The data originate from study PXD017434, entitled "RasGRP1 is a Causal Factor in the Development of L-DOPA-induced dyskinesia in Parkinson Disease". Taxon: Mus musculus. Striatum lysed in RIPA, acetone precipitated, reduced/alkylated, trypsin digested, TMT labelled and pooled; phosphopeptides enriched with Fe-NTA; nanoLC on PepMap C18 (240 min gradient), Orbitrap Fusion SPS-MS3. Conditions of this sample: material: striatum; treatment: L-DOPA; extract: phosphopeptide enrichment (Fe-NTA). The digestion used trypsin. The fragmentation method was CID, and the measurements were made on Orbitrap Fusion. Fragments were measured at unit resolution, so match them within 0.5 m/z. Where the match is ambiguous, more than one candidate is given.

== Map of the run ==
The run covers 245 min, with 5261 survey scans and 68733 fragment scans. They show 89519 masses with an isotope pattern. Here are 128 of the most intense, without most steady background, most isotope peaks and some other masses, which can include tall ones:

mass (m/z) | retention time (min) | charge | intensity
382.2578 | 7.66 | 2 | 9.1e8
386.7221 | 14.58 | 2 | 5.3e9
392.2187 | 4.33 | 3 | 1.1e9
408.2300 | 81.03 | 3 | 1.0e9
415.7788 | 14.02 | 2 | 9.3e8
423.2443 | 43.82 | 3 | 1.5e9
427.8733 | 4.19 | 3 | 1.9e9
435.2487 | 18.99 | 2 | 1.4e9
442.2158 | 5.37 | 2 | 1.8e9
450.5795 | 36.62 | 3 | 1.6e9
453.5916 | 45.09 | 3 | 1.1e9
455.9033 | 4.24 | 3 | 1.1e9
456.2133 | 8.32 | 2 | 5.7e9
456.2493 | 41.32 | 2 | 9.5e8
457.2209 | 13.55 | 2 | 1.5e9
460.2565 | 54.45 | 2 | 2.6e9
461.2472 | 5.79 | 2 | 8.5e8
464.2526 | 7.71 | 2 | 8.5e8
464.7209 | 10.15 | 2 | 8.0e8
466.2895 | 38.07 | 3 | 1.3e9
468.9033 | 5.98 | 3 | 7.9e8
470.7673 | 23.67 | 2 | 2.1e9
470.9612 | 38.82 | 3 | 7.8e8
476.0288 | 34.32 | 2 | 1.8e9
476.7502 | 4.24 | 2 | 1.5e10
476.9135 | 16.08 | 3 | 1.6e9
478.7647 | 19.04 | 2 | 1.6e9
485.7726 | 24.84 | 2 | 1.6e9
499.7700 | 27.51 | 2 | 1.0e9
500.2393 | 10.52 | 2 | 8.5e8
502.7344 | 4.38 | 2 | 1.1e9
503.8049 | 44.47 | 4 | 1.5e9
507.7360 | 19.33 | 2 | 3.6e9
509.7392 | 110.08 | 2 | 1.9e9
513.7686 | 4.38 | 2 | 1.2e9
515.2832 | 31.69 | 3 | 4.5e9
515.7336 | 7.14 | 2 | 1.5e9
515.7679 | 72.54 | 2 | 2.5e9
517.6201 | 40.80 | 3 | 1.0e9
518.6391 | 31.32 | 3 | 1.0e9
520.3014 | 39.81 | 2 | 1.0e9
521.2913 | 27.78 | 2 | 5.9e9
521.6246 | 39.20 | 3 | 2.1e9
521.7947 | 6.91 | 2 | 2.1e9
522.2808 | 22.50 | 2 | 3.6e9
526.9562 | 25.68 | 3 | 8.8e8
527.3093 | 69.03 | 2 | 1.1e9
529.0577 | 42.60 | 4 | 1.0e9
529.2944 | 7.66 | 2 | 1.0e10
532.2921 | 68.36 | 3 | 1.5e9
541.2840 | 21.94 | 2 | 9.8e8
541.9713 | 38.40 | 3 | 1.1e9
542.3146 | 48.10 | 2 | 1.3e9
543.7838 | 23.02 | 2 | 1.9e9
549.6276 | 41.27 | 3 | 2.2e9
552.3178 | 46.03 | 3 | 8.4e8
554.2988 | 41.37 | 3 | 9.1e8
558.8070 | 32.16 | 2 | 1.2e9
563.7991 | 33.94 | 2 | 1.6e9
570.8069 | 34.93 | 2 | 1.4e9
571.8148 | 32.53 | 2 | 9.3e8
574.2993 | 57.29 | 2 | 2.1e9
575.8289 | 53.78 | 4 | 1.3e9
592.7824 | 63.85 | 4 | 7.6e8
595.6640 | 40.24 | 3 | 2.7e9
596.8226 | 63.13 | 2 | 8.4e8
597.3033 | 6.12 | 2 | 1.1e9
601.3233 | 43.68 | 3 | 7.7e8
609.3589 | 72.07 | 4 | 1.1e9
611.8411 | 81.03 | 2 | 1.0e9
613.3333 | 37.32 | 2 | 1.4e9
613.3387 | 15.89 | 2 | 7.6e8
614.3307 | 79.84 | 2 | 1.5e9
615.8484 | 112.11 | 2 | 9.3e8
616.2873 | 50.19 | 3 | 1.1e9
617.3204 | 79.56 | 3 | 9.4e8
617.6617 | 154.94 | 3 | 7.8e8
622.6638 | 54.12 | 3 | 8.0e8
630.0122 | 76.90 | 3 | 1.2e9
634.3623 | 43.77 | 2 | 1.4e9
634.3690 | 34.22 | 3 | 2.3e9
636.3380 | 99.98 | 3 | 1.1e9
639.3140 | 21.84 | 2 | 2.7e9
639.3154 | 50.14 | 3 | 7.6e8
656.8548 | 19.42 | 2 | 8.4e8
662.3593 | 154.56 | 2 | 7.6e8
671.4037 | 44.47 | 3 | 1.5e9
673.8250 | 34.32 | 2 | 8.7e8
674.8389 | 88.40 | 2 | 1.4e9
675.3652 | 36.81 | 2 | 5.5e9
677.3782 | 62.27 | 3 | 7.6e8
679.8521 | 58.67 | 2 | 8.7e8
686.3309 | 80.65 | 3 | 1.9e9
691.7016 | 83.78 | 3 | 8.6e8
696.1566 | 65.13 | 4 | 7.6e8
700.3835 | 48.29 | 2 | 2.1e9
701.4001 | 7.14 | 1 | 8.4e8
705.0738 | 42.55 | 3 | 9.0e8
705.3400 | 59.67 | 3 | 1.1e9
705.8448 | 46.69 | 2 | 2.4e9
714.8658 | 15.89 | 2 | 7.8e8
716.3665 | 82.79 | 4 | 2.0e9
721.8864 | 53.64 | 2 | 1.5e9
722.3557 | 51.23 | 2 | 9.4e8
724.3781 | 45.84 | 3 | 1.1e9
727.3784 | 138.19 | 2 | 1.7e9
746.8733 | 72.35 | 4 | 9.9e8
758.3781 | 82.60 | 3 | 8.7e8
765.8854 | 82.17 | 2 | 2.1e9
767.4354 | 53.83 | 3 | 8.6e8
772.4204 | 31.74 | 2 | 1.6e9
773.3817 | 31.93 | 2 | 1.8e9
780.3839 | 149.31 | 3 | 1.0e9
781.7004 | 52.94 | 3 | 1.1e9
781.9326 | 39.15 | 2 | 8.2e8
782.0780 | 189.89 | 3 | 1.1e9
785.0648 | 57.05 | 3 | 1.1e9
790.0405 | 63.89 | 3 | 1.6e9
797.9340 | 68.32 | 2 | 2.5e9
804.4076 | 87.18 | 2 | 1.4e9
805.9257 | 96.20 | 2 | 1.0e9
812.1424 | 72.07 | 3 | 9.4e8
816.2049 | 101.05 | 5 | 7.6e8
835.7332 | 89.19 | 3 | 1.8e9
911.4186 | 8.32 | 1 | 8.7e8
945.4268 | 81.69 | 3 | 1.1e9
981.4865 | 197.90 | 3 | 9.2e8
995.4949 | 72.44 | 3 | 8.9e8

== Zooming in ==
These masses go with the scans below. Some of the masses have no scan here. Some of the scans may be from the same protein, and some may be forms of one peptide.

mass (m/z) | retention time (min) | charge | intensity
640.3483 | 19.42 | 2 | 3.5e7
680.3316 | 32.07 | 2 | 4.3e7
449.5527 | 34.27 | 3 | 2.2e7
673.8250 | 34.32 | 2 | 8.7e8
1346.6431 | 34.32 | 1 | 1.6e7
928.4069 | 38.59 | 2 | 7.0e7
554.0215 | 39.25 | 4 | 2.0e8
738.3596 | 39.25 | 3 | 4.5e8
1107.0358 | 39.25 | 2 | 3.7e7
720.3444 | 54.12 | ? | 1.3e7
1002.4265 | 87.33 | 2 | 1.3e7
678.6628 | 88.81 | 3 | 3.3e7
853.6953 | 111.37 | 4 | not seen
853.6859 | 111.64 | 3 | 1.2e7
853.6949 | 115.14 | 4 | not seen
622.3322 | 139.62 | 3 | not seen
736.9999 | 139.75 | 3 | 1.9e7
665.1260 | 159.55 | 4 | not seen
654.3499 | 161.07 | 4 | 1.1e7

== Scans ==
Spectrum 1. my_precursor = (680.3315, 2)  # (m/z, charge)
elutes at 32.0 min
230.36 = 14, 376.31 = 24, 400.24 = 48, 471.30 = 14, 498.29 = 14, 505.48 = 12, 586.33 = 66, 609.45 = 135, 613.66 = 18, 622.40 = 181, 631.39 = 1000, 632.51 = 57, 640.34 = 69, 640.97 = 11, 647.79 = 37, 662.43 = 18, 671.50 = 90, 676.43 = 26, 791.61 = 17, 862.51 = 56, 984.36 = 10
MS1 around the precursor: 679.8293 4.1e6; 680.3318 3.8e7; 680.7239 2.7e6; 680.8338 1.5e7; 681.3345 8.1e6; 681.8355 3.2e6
Top hit: (+229.16)-TS(+79.97)ADGNEK(+229.16) (65%); else (+229.16)-T(+79.97)SADGNEK(+229.16) (35%)
Localization is not certain.
Source protein: 14-3-3 protein gamma (Ywhag, P61982)
Ions assigned (first sequence): 631.39: precursor-H3PO4²⁺ | 671.50: precursor-H2O²⁺ | 586.33: b4-H3PO4 | 862.51: y6 | 400.24: b2-H3PO4 | 676.43: y4 | 376.31: y1 | 498.29: b2 | 471.30: b3-H3PO4 | 984.36: b7

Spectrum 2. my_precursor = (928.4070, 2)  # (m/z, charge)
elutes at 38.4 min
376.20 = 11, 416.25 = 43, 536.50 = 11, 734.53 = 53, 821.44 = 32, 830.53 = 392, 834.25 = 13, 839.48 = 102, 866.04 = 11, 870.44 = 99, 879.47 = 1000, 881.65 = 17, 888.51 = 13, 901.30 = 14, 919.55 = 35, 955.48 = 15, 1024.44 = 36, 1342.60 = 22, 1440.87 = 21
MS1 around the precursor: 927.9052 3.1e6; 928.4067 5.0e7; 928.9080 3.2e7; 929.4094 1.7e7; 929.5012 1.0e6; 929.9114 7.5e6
Top hit: (+229.16)-ADS(+79.97)RSES(+79.97)PTC(+57.02)K(+229.16) (50%); else (+229.16)-ADSRS(+79.97)ES(+79.97)PTC(+57.02)K(+229.16) (45%)
Localization is not certain.
Source protein: FXYD domain-containing ion transport regulator 7 (Fxyd7, P59648)
Ions assigned (first sequence): 879.47: precursor-H3PO4²⁺ | 734.53: y4 | 416.25: b2 | 1024.44: b7-H3PO4 | 919.55: precursor-H2O²⁺ | 1342.60: y9-H3PO4 | 1440.87: y9 | 955.48: b6 | 376.20: y1 | 536.50: y2

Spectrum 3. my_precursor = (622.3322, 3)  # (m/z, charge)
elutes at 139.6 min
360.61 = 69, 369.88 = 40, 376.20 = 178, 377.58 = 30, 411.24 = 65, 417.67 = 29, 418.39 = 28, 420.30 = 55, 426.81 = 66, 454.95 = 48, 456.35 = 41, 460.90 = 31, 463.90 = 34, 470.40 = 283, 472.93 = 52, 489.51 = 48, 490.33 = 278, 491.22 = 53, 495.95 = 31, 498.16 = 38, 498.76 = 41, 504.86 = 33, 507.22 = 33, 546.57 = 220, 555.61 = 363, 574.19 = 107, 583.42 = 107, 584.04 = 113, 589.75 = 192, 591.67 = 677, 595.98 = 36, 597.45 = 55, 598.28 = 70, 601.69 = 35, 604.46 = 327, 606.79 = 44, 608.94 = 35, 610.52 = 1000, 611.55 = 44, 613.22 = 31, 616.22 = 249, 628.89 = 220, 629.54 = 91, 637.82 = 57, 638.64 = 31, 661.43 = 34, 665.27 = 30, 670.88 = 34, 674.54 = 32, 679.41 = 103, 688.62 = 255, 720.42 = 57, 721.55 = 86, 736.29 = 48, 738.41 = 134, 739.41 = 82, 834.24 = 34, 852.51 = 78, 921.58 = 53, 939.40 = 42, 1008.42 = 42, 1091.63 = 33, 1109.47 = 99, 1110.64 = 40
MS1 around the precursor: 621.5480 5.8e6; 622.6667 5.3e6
Top hit: (+229.16)-QS(+79.97)LTLSSTFTNK(+229.16) (90%); else (+229.16)-QSLT(+79.97)LSSTFTNK(+229.16) (5%)
Localization is not certain.
Source protein: High affinity choline transporter 1 (Slc5a7, Q8BGY9)
Ions assigned (first sequence): 610.52: a3 | 555.61: b8-H2O²⁺ or y8-NH3²⁺ | 470.40: b6²⁺ | 490.33: y2 | 688.62: b10²⁺ | 628.89: b9-H2O²⁺ | 589.75: precursor-H3PO4³⁺ | 376.20: y1 | 738.41: y4 | 679.41: b10-H2O²⁺ | 852.51: b5 | 720.42: y4-H2O | 637.82: b9²⁺ | 420.30: y5²⁺ | 491.22: y2+i | 939.40: b6 | 670.88: y10²⁺ | 463.90: y6²⁺

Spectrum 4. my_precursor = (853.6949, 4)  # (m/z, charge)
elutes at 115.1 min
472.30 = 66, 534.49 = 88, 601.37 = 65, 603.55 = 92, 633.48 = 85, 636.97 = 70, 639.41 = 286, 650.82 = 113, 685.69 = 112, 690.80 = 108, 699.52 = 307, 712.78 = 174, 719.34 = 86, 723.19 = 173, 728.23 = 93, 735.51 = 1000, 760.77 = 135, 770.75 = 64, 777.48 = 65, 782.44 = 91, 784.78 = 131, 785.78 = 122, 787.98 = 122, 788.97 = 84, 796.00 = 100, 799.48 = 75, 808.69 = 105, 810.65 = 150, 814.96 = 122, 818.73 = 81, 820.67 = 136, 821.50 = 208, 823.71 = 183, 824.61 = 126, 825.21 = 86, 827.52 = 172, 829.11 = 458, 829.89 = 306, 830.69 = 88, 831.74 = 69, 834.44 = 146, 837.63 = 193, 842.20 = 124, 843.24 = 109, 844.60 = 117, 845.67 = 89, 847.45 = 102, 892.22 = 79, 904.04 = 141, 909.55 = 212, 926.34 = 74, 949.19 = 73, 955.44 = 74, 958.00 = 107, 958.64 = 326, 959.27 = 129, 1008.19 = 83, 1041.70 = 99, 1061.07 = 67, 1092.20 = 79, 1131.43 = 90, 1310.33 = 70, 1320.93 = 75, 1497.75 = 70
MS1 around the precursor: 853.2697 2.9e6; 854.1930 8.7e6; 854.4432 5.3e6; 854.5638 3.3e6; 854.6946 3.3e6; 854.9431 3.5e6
Top hit: (+229.16)-ENDMS(+79.97)PSNNVVPIHVPPTTENK(+229.16)PK(+229.16) (75%); else (+229.16)-ENDMSPS(+79.97)NNVVPIHVPPTTENK(+229.16)PK(+229.16) (15%)
Localization is not certain.
Source protein: Ras-related protein Rab-11A (Rab11a, P62492)
Ions assigned (first sequence): 735.51: y9²⁺ | 829.11: precursor-H3PO4⁴⁺ | 958.64: y13²⁺ | 699.52: b10²⁺ or y15-H2O³⁺ | 810.65: y18³⁺ | 719.34: b4 | 1008.19: y14²⁺ | 955.44: a6

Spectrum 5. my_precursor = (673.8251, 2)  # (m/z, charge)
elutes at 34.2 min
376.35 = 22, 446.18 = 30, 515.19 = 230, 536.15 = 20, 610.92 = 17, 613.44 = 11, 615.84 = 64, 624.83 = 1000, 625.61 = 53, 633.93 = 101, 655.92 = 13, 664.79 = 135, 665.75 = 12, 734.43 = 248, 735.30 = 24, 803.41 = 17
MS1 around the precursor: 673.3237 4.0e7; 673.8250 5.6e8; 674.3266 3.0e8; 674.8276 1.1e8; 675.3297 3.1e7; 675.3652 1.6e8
Top hit: (+229.16)-SES(+79.97)PTC(+57.02)K(+229.16) (98%)
Source protein: FXYD domain-containing ion transport regulator 7 (Fxyd7, P59648)
Ions assigned: 624.83: precursor-H3PO4²⁺ | 734.43: y4 | 515.19: b3-H3PO4 | 664.79: precursor-H2O²⁺ | 446.18: b2 | 735.30: y4+i | 376.35: y1 | 803.41: y5-H3PO4

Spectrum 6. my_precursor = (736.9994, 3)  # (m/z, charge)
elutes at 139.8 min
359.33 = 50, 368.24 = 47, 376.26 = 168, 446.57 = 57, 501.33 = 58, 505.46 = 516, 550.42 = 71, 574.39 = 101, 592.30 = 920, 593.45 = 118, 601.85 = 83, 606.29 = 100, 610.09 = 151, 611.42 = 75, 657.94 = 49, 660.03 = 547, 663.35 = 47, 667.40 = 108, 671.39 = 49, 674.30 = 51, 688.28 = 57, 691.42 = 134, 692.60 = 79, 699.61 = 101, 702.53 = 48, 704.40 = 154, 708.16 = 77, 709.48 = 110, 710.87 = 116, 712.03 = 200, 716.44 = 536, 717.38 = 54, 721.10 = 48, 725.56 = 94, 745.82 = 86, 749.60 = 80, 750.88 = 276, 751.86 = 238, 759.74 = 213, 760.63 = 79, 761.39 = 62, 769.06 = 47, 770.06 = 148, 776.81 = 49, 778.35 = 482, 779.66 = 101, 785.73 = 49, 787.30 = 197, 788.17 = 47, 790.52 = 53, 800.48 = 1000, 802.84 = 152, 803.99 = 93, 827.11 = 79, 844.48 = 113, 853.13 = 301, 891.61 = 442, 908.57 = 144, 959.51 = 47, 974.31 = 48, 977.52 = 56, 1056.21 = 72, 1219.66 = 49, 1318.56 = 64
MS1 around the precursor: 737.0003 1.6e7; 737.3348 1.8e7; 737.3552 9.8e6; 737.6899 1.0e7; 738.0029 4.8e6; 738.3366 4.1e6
Top hit: (+229.16)-DSSTS(+79.97)PGDYVLSVSENSR (40%); else (+229.16)-DSS(+79.97)TSPGDYVLSVSENSR (25%); else (+229.16)-DS(+79.97)STSPGDYVLSVSENSR (25%); else (+229.16)-DSST(+79.97)SPGDYVLSVSENSR (10%)
Localization is not certain.
Source protein: Adapter molecule crk (Crk, Q64010)
Ions assigned (first sequence): 800.48: b13-H2O²⁺ | 592.30: y5 | 660.03: b10²⁺ | 716.44: b11²⁺ | 505.46: y4 | 778.35: y7 | 891.61: y8 | 853.13: b14²⁺ | 750.88: b12-H2O²⁺ | 712.03: y13²⁺ | 787.30: b5 | 376.26: y3 | 704.40: precursor-H3PO4³⁺ | 908.57: b15-H2O²⁺ | 691.42: y6 | 593.45: y5+i | 710.87: b12-H3PO4²⁺ | 667.40: b11-H3PO4²⁺ | 574.39: y5-H2O | 692.60: y6+i | 1318.56: b10 | 501.33: b3-H2O | 674.30: y6-NH3 | 1219.66: b9 | 788.17: b5+i | 663.35: y12²⁺

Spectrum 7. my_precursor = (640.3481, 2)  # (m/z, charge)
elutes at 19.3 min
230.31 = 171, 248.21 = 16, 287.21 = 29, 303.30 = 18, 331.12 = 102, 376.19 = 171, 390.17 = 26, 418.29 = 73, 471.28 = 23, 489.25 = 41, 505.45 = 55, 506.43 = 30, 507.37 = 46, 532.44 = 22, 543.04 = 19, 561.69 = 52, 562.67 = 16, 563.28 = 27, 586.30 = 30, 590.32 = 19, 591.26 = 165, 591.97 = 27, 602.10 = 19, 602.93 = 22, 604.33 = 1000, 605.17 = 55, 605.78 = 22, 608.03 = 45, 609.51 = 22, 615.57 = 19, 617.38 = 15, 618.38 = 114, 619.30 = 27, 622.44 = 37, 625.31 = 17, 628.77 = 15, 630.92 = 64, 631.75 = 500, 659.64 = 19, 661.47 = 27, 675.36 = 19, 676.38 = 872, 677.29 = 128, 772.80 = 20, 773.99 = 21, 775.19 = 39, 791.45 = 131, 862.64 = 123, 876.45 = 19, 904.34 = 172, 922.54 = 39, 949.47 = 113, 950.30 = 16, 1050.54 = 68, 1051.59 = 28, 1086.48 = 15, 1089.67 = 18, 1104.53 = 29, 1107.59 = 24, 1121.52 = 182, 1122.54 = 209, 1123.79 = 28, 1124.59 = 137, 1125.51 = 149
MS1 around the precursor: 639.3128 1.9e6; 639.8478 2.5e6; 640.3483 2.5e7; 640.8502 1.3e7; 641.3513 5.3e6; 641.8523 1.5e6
Top hit: (+229.16)-TSADGNEK(+229.16) (99%)
Source protein: 14-3-3 protein gamma (Ywhag, P61982)
Ions assigned: 604.33: b4 | 676.38: y4 | 631.75: precursor-H2O²⁺ | 904.34: b7 | 376.19: y1 | 791.45: y5 | 677.29: y4+i | 862.64: y6 | 949.47: y7 | 331.12: b1 | 418.29: b2 | 605.17: b4+i | 505.45: y2 | 489.25: b3 | 775.19: b6 | 586.30: b4-H2O | 661.47: b5 | 390.17: a2 | 471.28: b3-H2O | 950.30: y7+i

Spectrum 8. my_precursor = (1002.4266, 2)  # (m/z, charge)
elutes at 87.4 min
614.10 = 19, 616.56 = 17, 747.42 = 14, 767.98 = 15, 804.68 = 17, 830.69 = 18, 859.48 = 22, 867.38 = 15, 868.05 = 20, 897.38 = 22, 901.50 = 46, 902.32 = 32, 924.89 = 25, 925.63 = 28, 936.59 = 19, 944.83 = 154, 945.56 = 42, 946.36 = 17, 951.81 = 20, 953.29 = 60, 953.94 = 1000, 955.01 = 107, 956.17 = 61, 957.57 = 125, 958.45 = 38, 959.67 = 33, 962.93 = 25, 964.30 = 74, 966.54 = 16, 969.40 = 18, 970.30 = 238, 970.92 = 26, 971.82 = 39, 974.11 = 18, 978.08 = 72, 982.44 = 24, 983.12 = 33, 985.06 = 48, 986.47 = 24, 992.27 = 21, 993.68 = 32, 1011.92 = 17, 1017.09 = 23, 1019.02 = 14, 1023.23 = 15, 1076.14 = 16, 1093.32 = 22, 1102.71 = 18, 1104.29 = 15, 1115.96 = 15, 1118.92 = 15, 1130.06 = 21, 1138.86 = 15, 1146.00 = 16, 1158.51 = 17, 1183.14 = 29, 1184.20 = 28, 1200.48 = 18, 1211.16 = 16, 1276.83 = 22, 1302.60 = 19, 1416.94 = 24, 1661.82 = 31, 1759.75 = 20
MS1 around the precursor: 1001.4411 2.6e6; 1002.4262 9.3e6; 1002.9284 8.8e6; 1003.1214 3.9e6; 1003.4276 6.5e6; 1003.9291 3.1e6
Top hit: (+229.16)-VIENTDGS(+79.97)EEEMDAR (45%); else (+229.16)-VIENT(+79.97)DGSEEEMDAR (10%)
Localization is not certain.
Source protein: Myosin-11 (Myh11, O08638), if the peptide is right
Ions assigned (first sequence): 901.50: b6 | 902.32: b6+i

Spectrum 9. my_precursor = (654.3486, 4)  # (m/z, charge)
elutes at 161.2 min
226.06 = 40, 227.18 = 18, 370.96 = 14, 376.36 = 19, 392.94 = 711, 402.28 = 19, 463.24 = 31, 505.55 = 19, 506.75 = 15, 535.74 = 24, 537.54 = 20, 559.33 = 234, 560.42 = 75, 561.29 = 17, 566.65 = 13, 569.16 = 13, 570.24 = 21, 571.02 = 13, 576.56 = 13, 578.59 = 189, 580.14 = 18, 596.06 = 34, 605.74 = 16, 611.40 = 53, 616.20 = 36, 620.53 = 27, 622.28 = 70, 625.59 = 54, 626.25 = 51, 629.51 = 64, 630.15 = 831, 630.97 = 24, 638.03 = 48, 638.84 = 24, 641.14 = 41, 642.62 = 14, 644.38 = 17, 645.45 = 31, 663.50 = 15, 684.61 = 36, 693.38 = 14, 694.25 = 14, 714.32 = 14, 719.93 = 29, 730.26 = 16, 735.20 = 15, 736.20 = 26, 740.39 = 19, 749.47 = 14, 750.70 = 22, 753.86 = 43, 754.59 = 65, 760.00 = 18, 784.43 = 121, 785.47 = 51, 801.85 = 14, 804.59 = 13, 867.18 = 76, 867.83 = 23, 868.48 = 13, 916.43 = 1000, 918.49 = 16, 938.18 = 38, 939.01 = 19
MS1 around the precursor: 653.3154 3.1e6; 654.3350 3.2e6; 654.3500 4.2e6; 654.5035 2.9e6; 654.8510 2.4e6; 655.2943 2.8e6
Top hit: (+229.16)-IINLGPVHPGPLS(+79.97)PEPQPMGVR (99%)
Source protein: Type 1 phosphatidylinositol 4,5-bisphosphate 4-phosphatase (Pip4p1, Q3TWL2)
Ions assigned: 916.43: b15²⁺ | 630.15: precursor-H3PO4⁴⁺ | 392.94: y7²⁺ | 559.33: y5 | 578.59: b15-H3PO4³⁺ | 784.43: y7 | 867.18: b15-H3PO4²⁺ | 560.42: y5+i | 785.47: y7+i | 753.86: b13-H3PO4²⁺ | 938.18: y17²⁺ | 645.45: y12-H3PO4²⁺ | 570.24: b3

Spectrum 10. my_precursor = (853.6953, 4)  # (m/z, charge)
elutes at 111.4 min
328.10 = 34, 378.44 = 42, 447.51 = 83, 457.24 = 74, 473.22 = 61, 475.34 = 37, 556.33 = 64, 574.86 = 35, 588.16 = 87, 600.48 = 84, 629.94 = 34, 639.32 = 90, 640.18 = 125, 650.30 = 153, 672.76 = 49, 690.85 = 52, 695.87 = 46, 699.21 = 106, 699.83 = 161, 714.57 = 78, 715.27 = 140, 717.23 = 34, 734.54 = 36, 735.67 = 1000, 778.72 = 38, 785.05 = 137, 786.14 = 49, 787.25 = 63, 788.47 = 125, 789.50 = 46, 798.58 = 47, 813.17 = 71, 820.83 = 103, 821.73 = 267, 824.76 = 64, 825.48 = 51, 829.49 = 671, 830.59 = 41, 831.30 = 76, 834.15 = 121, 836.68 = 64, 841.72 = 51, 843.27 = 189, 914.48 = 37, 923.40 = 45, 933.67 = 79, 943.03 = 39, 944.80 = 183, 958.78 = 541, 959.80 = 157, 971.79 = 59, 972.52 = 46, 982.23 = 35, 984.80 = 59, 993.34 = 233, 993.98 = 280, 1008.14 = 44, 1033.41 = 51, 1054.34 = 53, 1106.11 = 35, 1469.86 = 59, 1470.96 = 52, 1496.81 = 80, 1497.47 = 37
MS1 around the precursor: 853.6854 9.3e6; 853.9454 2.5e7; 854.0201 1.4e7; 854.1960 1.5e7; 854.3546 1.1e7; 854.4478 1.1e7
Top hit: (+229.16)-ENDMS(+79.97)PSNNVVPIHVPPTTENK(+229.16)PK(+229.16) (70%); else (+229.16)-ENDMSPS(+79.97)NNVVPIHVPPTTENK(+229.16)PK(+229.16) (20%)
Localization is not certain.
Source protein: Ras-related protein Rab-11A (Rab11a, P62492)
Ions assigned (first sequence): 735.67: y9²⁺ | 829.49: precursor-H3PO4⁴⁺ | 958.78: y13²⁺ | 843.27: y19³⁺ | 944.80: y4 | 785.05: y10²⁺ | 788.47: b5-H3PO4 or b12-H2O²⁺ | 588.16: y6²⁺ or b3 | 1496.81: b11 | 971.79: b16-H3PO4²⁺ | 972.52: b7-H3PO4 | 923.40: b15-H3PO4²⁺ | 1008.14: y14²⁺

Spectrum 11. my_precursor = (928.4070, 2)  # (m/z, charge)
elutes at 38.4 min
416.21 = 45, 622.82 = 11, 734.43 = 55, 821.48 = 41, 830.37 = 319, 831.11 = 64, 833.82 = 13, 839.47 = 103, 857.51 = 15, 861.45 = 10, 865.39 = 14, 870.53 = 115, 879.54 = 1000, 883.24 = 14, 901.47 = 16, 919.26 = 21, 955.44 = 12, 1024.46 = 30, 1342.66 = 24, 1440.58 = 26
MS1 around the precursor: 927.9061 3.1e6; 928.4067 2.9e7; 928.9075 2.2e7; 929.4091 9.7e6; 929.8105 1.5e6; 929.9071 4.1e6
Top hit: (+229.16)-ADS(+79.97)RSES(+79.97)PTC(+57.02)K(+229.16) (50%); else (+229.16)-ADSRS(+79.97)ES(+79.97)PTC(+57.02)K(+229.16) (40%)
Localization is not certain.
Source protein: FXYD domain-containing ion transport regulator 7 (Fxyd7, P59648)
Ions assigned (first sequence): 879.54: precursor-H3PO4²⁺ | 734.43: y4 | 416.21: b2 | 1024.46: b7-H3PO4 | 1440.58: y9 | 1342.66: y9-H3PO4 | 919.26: precursor-H2O²⁺ | 901.47: y5 | 857.51: b6-H3PO4 | 955.44: b6

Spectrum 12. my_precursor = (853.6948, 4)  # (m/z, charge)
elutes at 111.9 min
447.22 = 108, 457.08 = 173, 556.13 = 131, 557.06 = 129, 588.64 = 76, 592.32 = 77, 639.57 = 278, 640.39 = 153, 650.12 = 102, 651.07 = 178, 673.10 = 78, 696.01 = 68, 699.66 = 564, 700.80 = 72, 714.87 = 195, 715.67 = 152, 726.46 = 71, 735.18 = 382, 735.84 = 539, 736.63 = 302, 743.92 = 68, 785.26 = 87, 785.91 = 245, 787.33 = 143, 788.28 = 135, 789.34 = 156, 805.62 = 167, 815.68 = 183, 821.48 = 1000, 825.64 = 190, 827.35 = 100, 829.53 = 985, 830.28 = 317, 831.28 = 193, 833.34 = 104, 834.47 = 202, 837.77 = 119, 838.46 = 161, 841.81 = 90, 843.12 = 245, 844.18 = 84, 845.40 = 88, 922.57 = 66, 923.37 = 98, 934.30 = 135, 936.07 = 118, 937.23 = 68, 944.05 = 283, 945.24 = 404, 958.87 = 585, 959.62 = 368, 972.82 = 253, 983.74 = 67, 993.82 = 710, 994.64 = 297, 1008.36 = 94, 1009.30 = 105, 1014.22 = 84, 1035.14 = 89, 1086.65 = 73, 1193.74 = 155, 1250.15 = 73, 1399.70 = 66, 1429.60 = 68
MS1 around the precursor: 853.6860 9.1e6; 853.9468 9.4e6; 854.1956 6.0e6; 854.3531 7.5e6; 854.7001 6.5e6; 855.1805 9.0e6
Top hit: (+229.16)-ENDMS(+79.97)PSNNVVPIHVPPTTENK(+229.16)PK(+229.16) (50%); else (+229.16)-ENDMSPS(+79.97)NNVVPIHVPPTTENK(+229.16)PK(+229.16) (15%)
Localization is not certain.
Source protein: Ras-related protein Rab-11A (Rab11a, P62492), if the peptide is right
Ions assigned (first sequence): 829.53: precursor-H3PO4⁴⁺ | 958.87: y13²⁺ | 735.84: y9²⁺ | 639.57: y13³⁺ | 843.12: y19³⁺ | 1008.36: y14²⁺ | 785.26: y10²⁺ | 1086.65: b8-H3PO4 | 922.57: b14²⁺

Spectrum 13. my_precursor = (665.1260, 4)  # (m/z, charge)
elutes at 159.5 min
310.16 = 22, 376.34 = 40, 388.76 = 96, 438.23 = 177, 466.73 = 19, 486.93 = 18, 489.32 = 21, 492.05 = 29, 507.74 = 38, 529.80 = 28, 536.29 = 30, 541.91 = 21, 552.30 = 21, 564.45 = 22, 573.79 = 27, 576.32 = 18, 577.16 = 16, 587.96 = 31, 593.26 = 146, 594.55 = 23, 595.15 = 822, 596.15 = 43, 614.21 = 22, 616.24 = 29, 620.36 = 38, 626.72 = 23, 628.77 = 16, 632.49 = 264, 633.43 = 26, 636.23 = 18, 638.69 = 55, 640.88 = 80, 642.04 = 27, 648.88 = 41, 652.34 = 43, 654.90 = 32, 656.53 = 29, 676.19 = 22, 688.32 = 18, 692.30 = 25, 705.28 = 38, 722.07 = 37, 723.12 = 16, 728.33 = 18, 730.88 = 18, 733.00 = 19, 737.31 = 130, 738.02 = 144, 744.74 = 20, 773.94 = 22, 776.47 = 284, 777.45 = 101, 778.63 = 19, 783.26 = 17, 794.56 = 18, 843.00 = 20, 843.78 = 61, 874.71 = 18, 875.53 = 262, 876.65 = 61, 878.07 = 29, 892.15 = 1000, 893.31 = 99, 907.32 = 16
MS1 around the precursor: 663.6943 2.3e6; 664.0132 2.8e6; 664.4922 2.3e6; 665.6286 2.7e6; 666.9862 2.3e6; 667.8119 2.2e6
Top hit: (+229.16)-TVFAGAVPVLPAS(+79.97)PPPK(+229.16)DSLR (60%); else (+229.16)-TVFAGAVPVLPASPPPK(+229.16)DS(+79.97)LR (30%)
Localization is not certain.
Source protein: Epidermal growth factor receptor substrate 15-like 1 (Eps15l1, Q60902)
Ions assigned (first sequence): 892.15: y14²⁺ | 595.15: y14³⁺ | 776.47: b6 | 632.49: b11-H2O²⁺ | 875.53: b7 | 438.23: b7²⁺ | 593.26: b10²⁺ | 737.31: y11²⁺ | 777.45: b6+i | 388.76: b6²⁺ | 876.65: b7+i | 705.28: b5

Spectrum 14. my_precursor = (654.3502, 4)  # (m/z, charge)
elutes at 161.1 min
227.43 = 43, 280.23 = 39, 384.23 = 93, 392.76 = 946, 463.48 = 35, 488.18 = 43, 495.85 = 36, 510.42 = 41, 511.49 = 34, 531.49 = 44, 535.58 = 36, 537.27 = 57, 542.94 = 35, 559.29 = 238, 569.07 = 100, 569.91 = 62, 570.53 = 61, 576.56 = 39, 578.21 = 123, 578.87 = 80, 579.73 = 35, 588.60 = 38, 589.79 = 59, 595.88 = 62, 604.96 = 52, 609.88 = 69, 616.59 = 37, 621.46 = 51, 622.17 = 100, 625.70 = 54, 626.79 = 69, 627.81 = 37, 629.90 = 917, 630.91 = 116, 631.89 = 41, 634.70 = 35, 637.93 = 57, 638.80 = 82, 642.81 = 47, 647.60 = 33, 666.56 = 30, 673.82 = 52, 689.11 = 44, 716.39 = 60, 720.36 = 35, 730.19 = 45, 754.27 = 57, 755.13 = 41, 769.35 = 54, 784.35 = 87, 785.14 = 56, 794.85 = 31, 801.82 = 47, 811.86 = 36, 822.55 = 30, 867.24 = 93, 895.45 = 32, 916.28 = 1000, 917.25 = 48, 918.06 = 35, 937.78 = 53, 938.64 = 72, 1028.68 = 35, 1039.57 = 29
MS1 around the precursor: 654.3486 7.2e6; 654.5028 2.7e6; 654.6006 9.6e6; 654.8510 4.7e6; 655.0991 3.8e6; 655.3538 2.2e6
The same precursor as scan 9 and at about the same time. Shared peaks include that scan's b15²⁺, y5, y7 and y7²⁺.
Top hit: (+229.16)-IINLGPVHPGPLS(+79.97)PEPQPMGVR (90%)
Source protein: Type 1 phosphatidylinositol 4,5-bisphosphate 4-phosphatase (Pip4p1, Q3TWL2)
Ions assigned: 916.28: b15²⁺ | 392.76: y7²⁺ | 629.90: precursor-H3PO4⁴⁺ | 559.29: y5 | 867.24: b15-H3PO4²⁺ | 784.35: y7 | 638.80: y18-H2O³⁺ | 673.82: y13-H3PO4²⁺ | 895.45: y8-H2O

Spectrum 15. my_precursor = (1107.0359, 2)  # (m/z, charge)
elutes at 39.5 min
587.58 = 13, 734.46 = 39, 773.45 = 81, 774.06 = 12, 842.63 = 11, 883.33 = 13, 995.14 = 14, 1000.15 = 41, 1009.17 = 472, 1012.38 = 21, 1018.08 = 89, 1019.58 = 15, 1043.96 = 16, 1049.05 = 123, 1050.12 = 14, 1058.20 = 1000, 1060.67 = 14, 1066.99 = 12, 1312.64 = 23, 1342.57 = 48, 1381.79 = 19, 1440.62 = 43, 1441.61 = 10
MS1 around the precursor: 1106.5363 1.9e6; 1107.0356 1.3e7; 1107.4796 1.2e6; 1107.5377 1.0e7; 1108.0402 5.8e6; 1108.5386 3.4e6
Top hit: (+229.16)-K(+229.16)ADS(+79.97)RSES(+79.97)PTC(+57.02)K(+229.16) (85%); else (+229.16)-K(+229.16)ADSRS(+79.97)ES(+79.97)PTC(+57.02)K(+229.16) (10%)
Localization is not certain.
Source protein: FXYD domain-containing ion transport regulator 7 (Fxyd7, P59648)
Ions assigned (first sequence): 1058.20: precursor-H3PO4²⁺ | 773.45: b3 | 1342.57: y9-H3PO4 | 1440.62: y9 | 734.46: y4 | 1312.64: b7 | 1012.38: y6-H2O | 1381.79: b8-H3PO4 | 1019.58: y7-H3PO4 | 842.63: b4-H3PO4 | 1441.61: y9+i

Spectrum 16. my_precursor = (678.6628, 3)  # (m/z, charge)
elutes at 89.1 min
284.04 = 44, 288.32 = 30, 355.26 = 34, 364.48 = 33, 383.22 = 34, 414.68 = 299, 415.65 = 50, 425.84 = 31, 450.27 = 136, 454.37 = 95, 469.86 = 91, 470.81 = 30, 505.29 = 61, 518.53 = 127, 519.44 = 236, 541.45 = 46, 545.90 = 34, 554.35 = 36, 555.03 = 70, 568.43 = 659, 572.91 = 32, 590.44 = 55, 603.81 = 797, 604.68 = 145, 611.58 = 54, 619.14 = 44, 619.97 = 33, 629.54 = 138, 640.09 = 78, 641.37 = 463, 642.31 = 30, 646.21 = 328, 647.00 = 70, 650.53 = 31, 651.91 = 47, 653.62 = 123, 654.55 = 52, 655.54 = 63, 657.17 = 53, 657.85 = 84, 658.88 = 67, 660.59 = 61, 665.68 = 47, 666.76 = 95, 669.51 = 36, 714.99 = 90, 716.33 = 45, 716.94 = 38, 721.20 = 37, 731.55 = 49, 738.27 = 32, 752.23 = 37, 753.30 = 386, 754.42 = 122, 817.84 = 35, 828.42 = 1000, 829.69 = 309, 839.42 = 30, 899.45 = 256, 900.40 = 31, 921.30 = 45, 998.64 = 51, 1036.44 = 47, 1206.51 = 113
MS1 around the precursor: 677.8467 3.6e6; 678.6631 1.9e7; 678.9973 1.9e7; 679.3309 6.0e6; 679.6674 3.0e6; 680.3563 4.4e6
Top hit: (+229.16)-STS(+79.97)PAPADVAPAQEDLR (75%); else (+229.16)-ST(+79.97)SPAPADVAPAQEDLR (10%); else (+229.16)-S(+79.97)TSPAPADVAPAQEDLR (10%)
Localization is not certain.
Source protein: Ras GTPase-activating protein-binding protein 1 (G3bp1, P97855)
Ions assigned (first sequence): 828.42: y7 | 603.81: b10²⁺ | 568.43: b9²⁺ | 641.37: y12²⁺ | 753.30: b5 | 646.21: precursor-H3PO4³⁺ | 414.68: y7²⁺ | 899.45: y8 | 519.44: b9-H3PO4²⁺ | 450.27: y8²⁺ | 518.53: b8²⁺ | 754.42: b5+i | 1206.51: b10 | 469.86: b8-H3PO4²⁺ | 555.03: b10-H3PO4²⁺ | 998.64: y9 | 1036.44: b8 | 900.40: y8+i | 288.32: y2

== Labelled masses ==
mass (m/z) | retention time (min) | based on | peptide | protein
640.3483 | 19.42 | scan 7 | (+229.16)-TSADGNEK(+229.16) | Ywhag
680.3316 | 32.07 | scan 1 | (+229.16)-TS(+79.97)ADGNEK(+229.16) (site uncertain) | Ywhag
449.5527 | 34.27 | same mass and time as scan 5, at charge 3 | (+229.16)-SES(+79.97)PTC(+57.02)K(+229.16) | Fxyd7
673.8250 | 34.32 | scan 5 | (+229.16)-SES(+79.97)PTC(+57.02)K(+229.16) | Fxyd7
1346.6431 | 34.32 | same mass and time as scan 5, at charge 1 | (+229.16)-SES(+79.97)PTC(+57.02)K(+229.16) | Fxyd7
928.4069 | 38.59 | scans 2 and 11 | (+229.16)-ADS(+79.97)RSES(+79.97)PTC(+57.02)K(+229.16) (site uncertain) | Fxyd7
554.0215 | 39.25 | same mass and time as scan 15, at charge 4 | (+229.16)-K(+229.16)ADS(+79.97)RSES(+79.97)PTC(+57.02)K(+229.16) (site uncertain) | Fxyd7
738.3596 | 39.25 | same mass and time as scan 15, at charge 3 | (+229.16)-K(+229.16)ADS(+79.97)RSES(+79.97)PTC(+57.02)K(+229.16) (site uncertain) | Fxyd7
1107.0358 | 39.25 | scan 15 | (+229.16)-K(+229.16)ADS(+79.97)RSES(+79.97)PTC(+57.02)K(+229.16) (site uncertain) | Fxyd7
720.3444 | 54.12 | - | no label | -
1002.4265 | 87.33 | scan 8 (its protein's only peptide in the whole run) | (+229.16)-VIENTDGS(+79.97)EEEMDAR (only a guess) | Myh11, if the peptide is right (rests on one peptide)
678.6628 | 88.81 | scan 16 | (+229.16)-STS(+79.97)PAPADVAPAQEDLR (site uncertain) | G3bp1
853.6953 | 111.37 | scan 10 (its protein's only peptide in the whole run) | (+229.16)-ENDMS(+79.97)PSNNVVPIHVPPTTENK(+229.16)PK(+229.16) (site uncertain) | Rab11a (rests on one peptide)
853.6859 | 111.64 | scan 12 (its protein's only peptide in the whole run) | (+229.16)-ENDMS(+79.97)PSNNVVPIHVPPTTENK(+229.16)PK(+229.16) (uncertain) | Rab11a, if the peptide is right (rests on one peptide)
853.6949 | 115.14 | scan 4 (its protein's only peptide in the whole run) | (+229.16)-ENDMS(+79.97)PSNNVVPIHVPPTTENK(+229.16)PK(+229.16) (site uncertain) | Rab11a (rests on one peptide)
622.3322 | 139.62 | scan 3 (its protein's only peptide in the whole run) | (+229.16)-QS(+79.97)LTLSSTFTNK(+229.16) (site uncertain) | Slc5a7 (rests on one peptide)
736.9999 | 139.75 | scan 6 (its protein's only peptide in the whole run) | (+229.16)-DSSTS(+79.97)PGDYVLSVSENSR (site uncertain) | Crk (rests on one peptide)
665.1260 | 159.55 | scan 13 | (+229.16)-TVFAGAVPVLPAS(+79.97)PPPK(+229.16)DSLR (site uncertain) | Eps15l1
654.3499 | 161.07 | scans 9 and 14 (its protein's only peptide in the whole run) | (+229.16)-IINLGPVHPGPLS(+79.97)PEPQPMGVR | Pip4p1 (rests on one peptide)

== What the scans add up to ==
- Scans 2, 5, 11 and 15: 3 peptides of FXYD domain-containing ion transport regulator 7 (Fxyd7, P59648). These scans cover residues 53-64 of its 80 residues.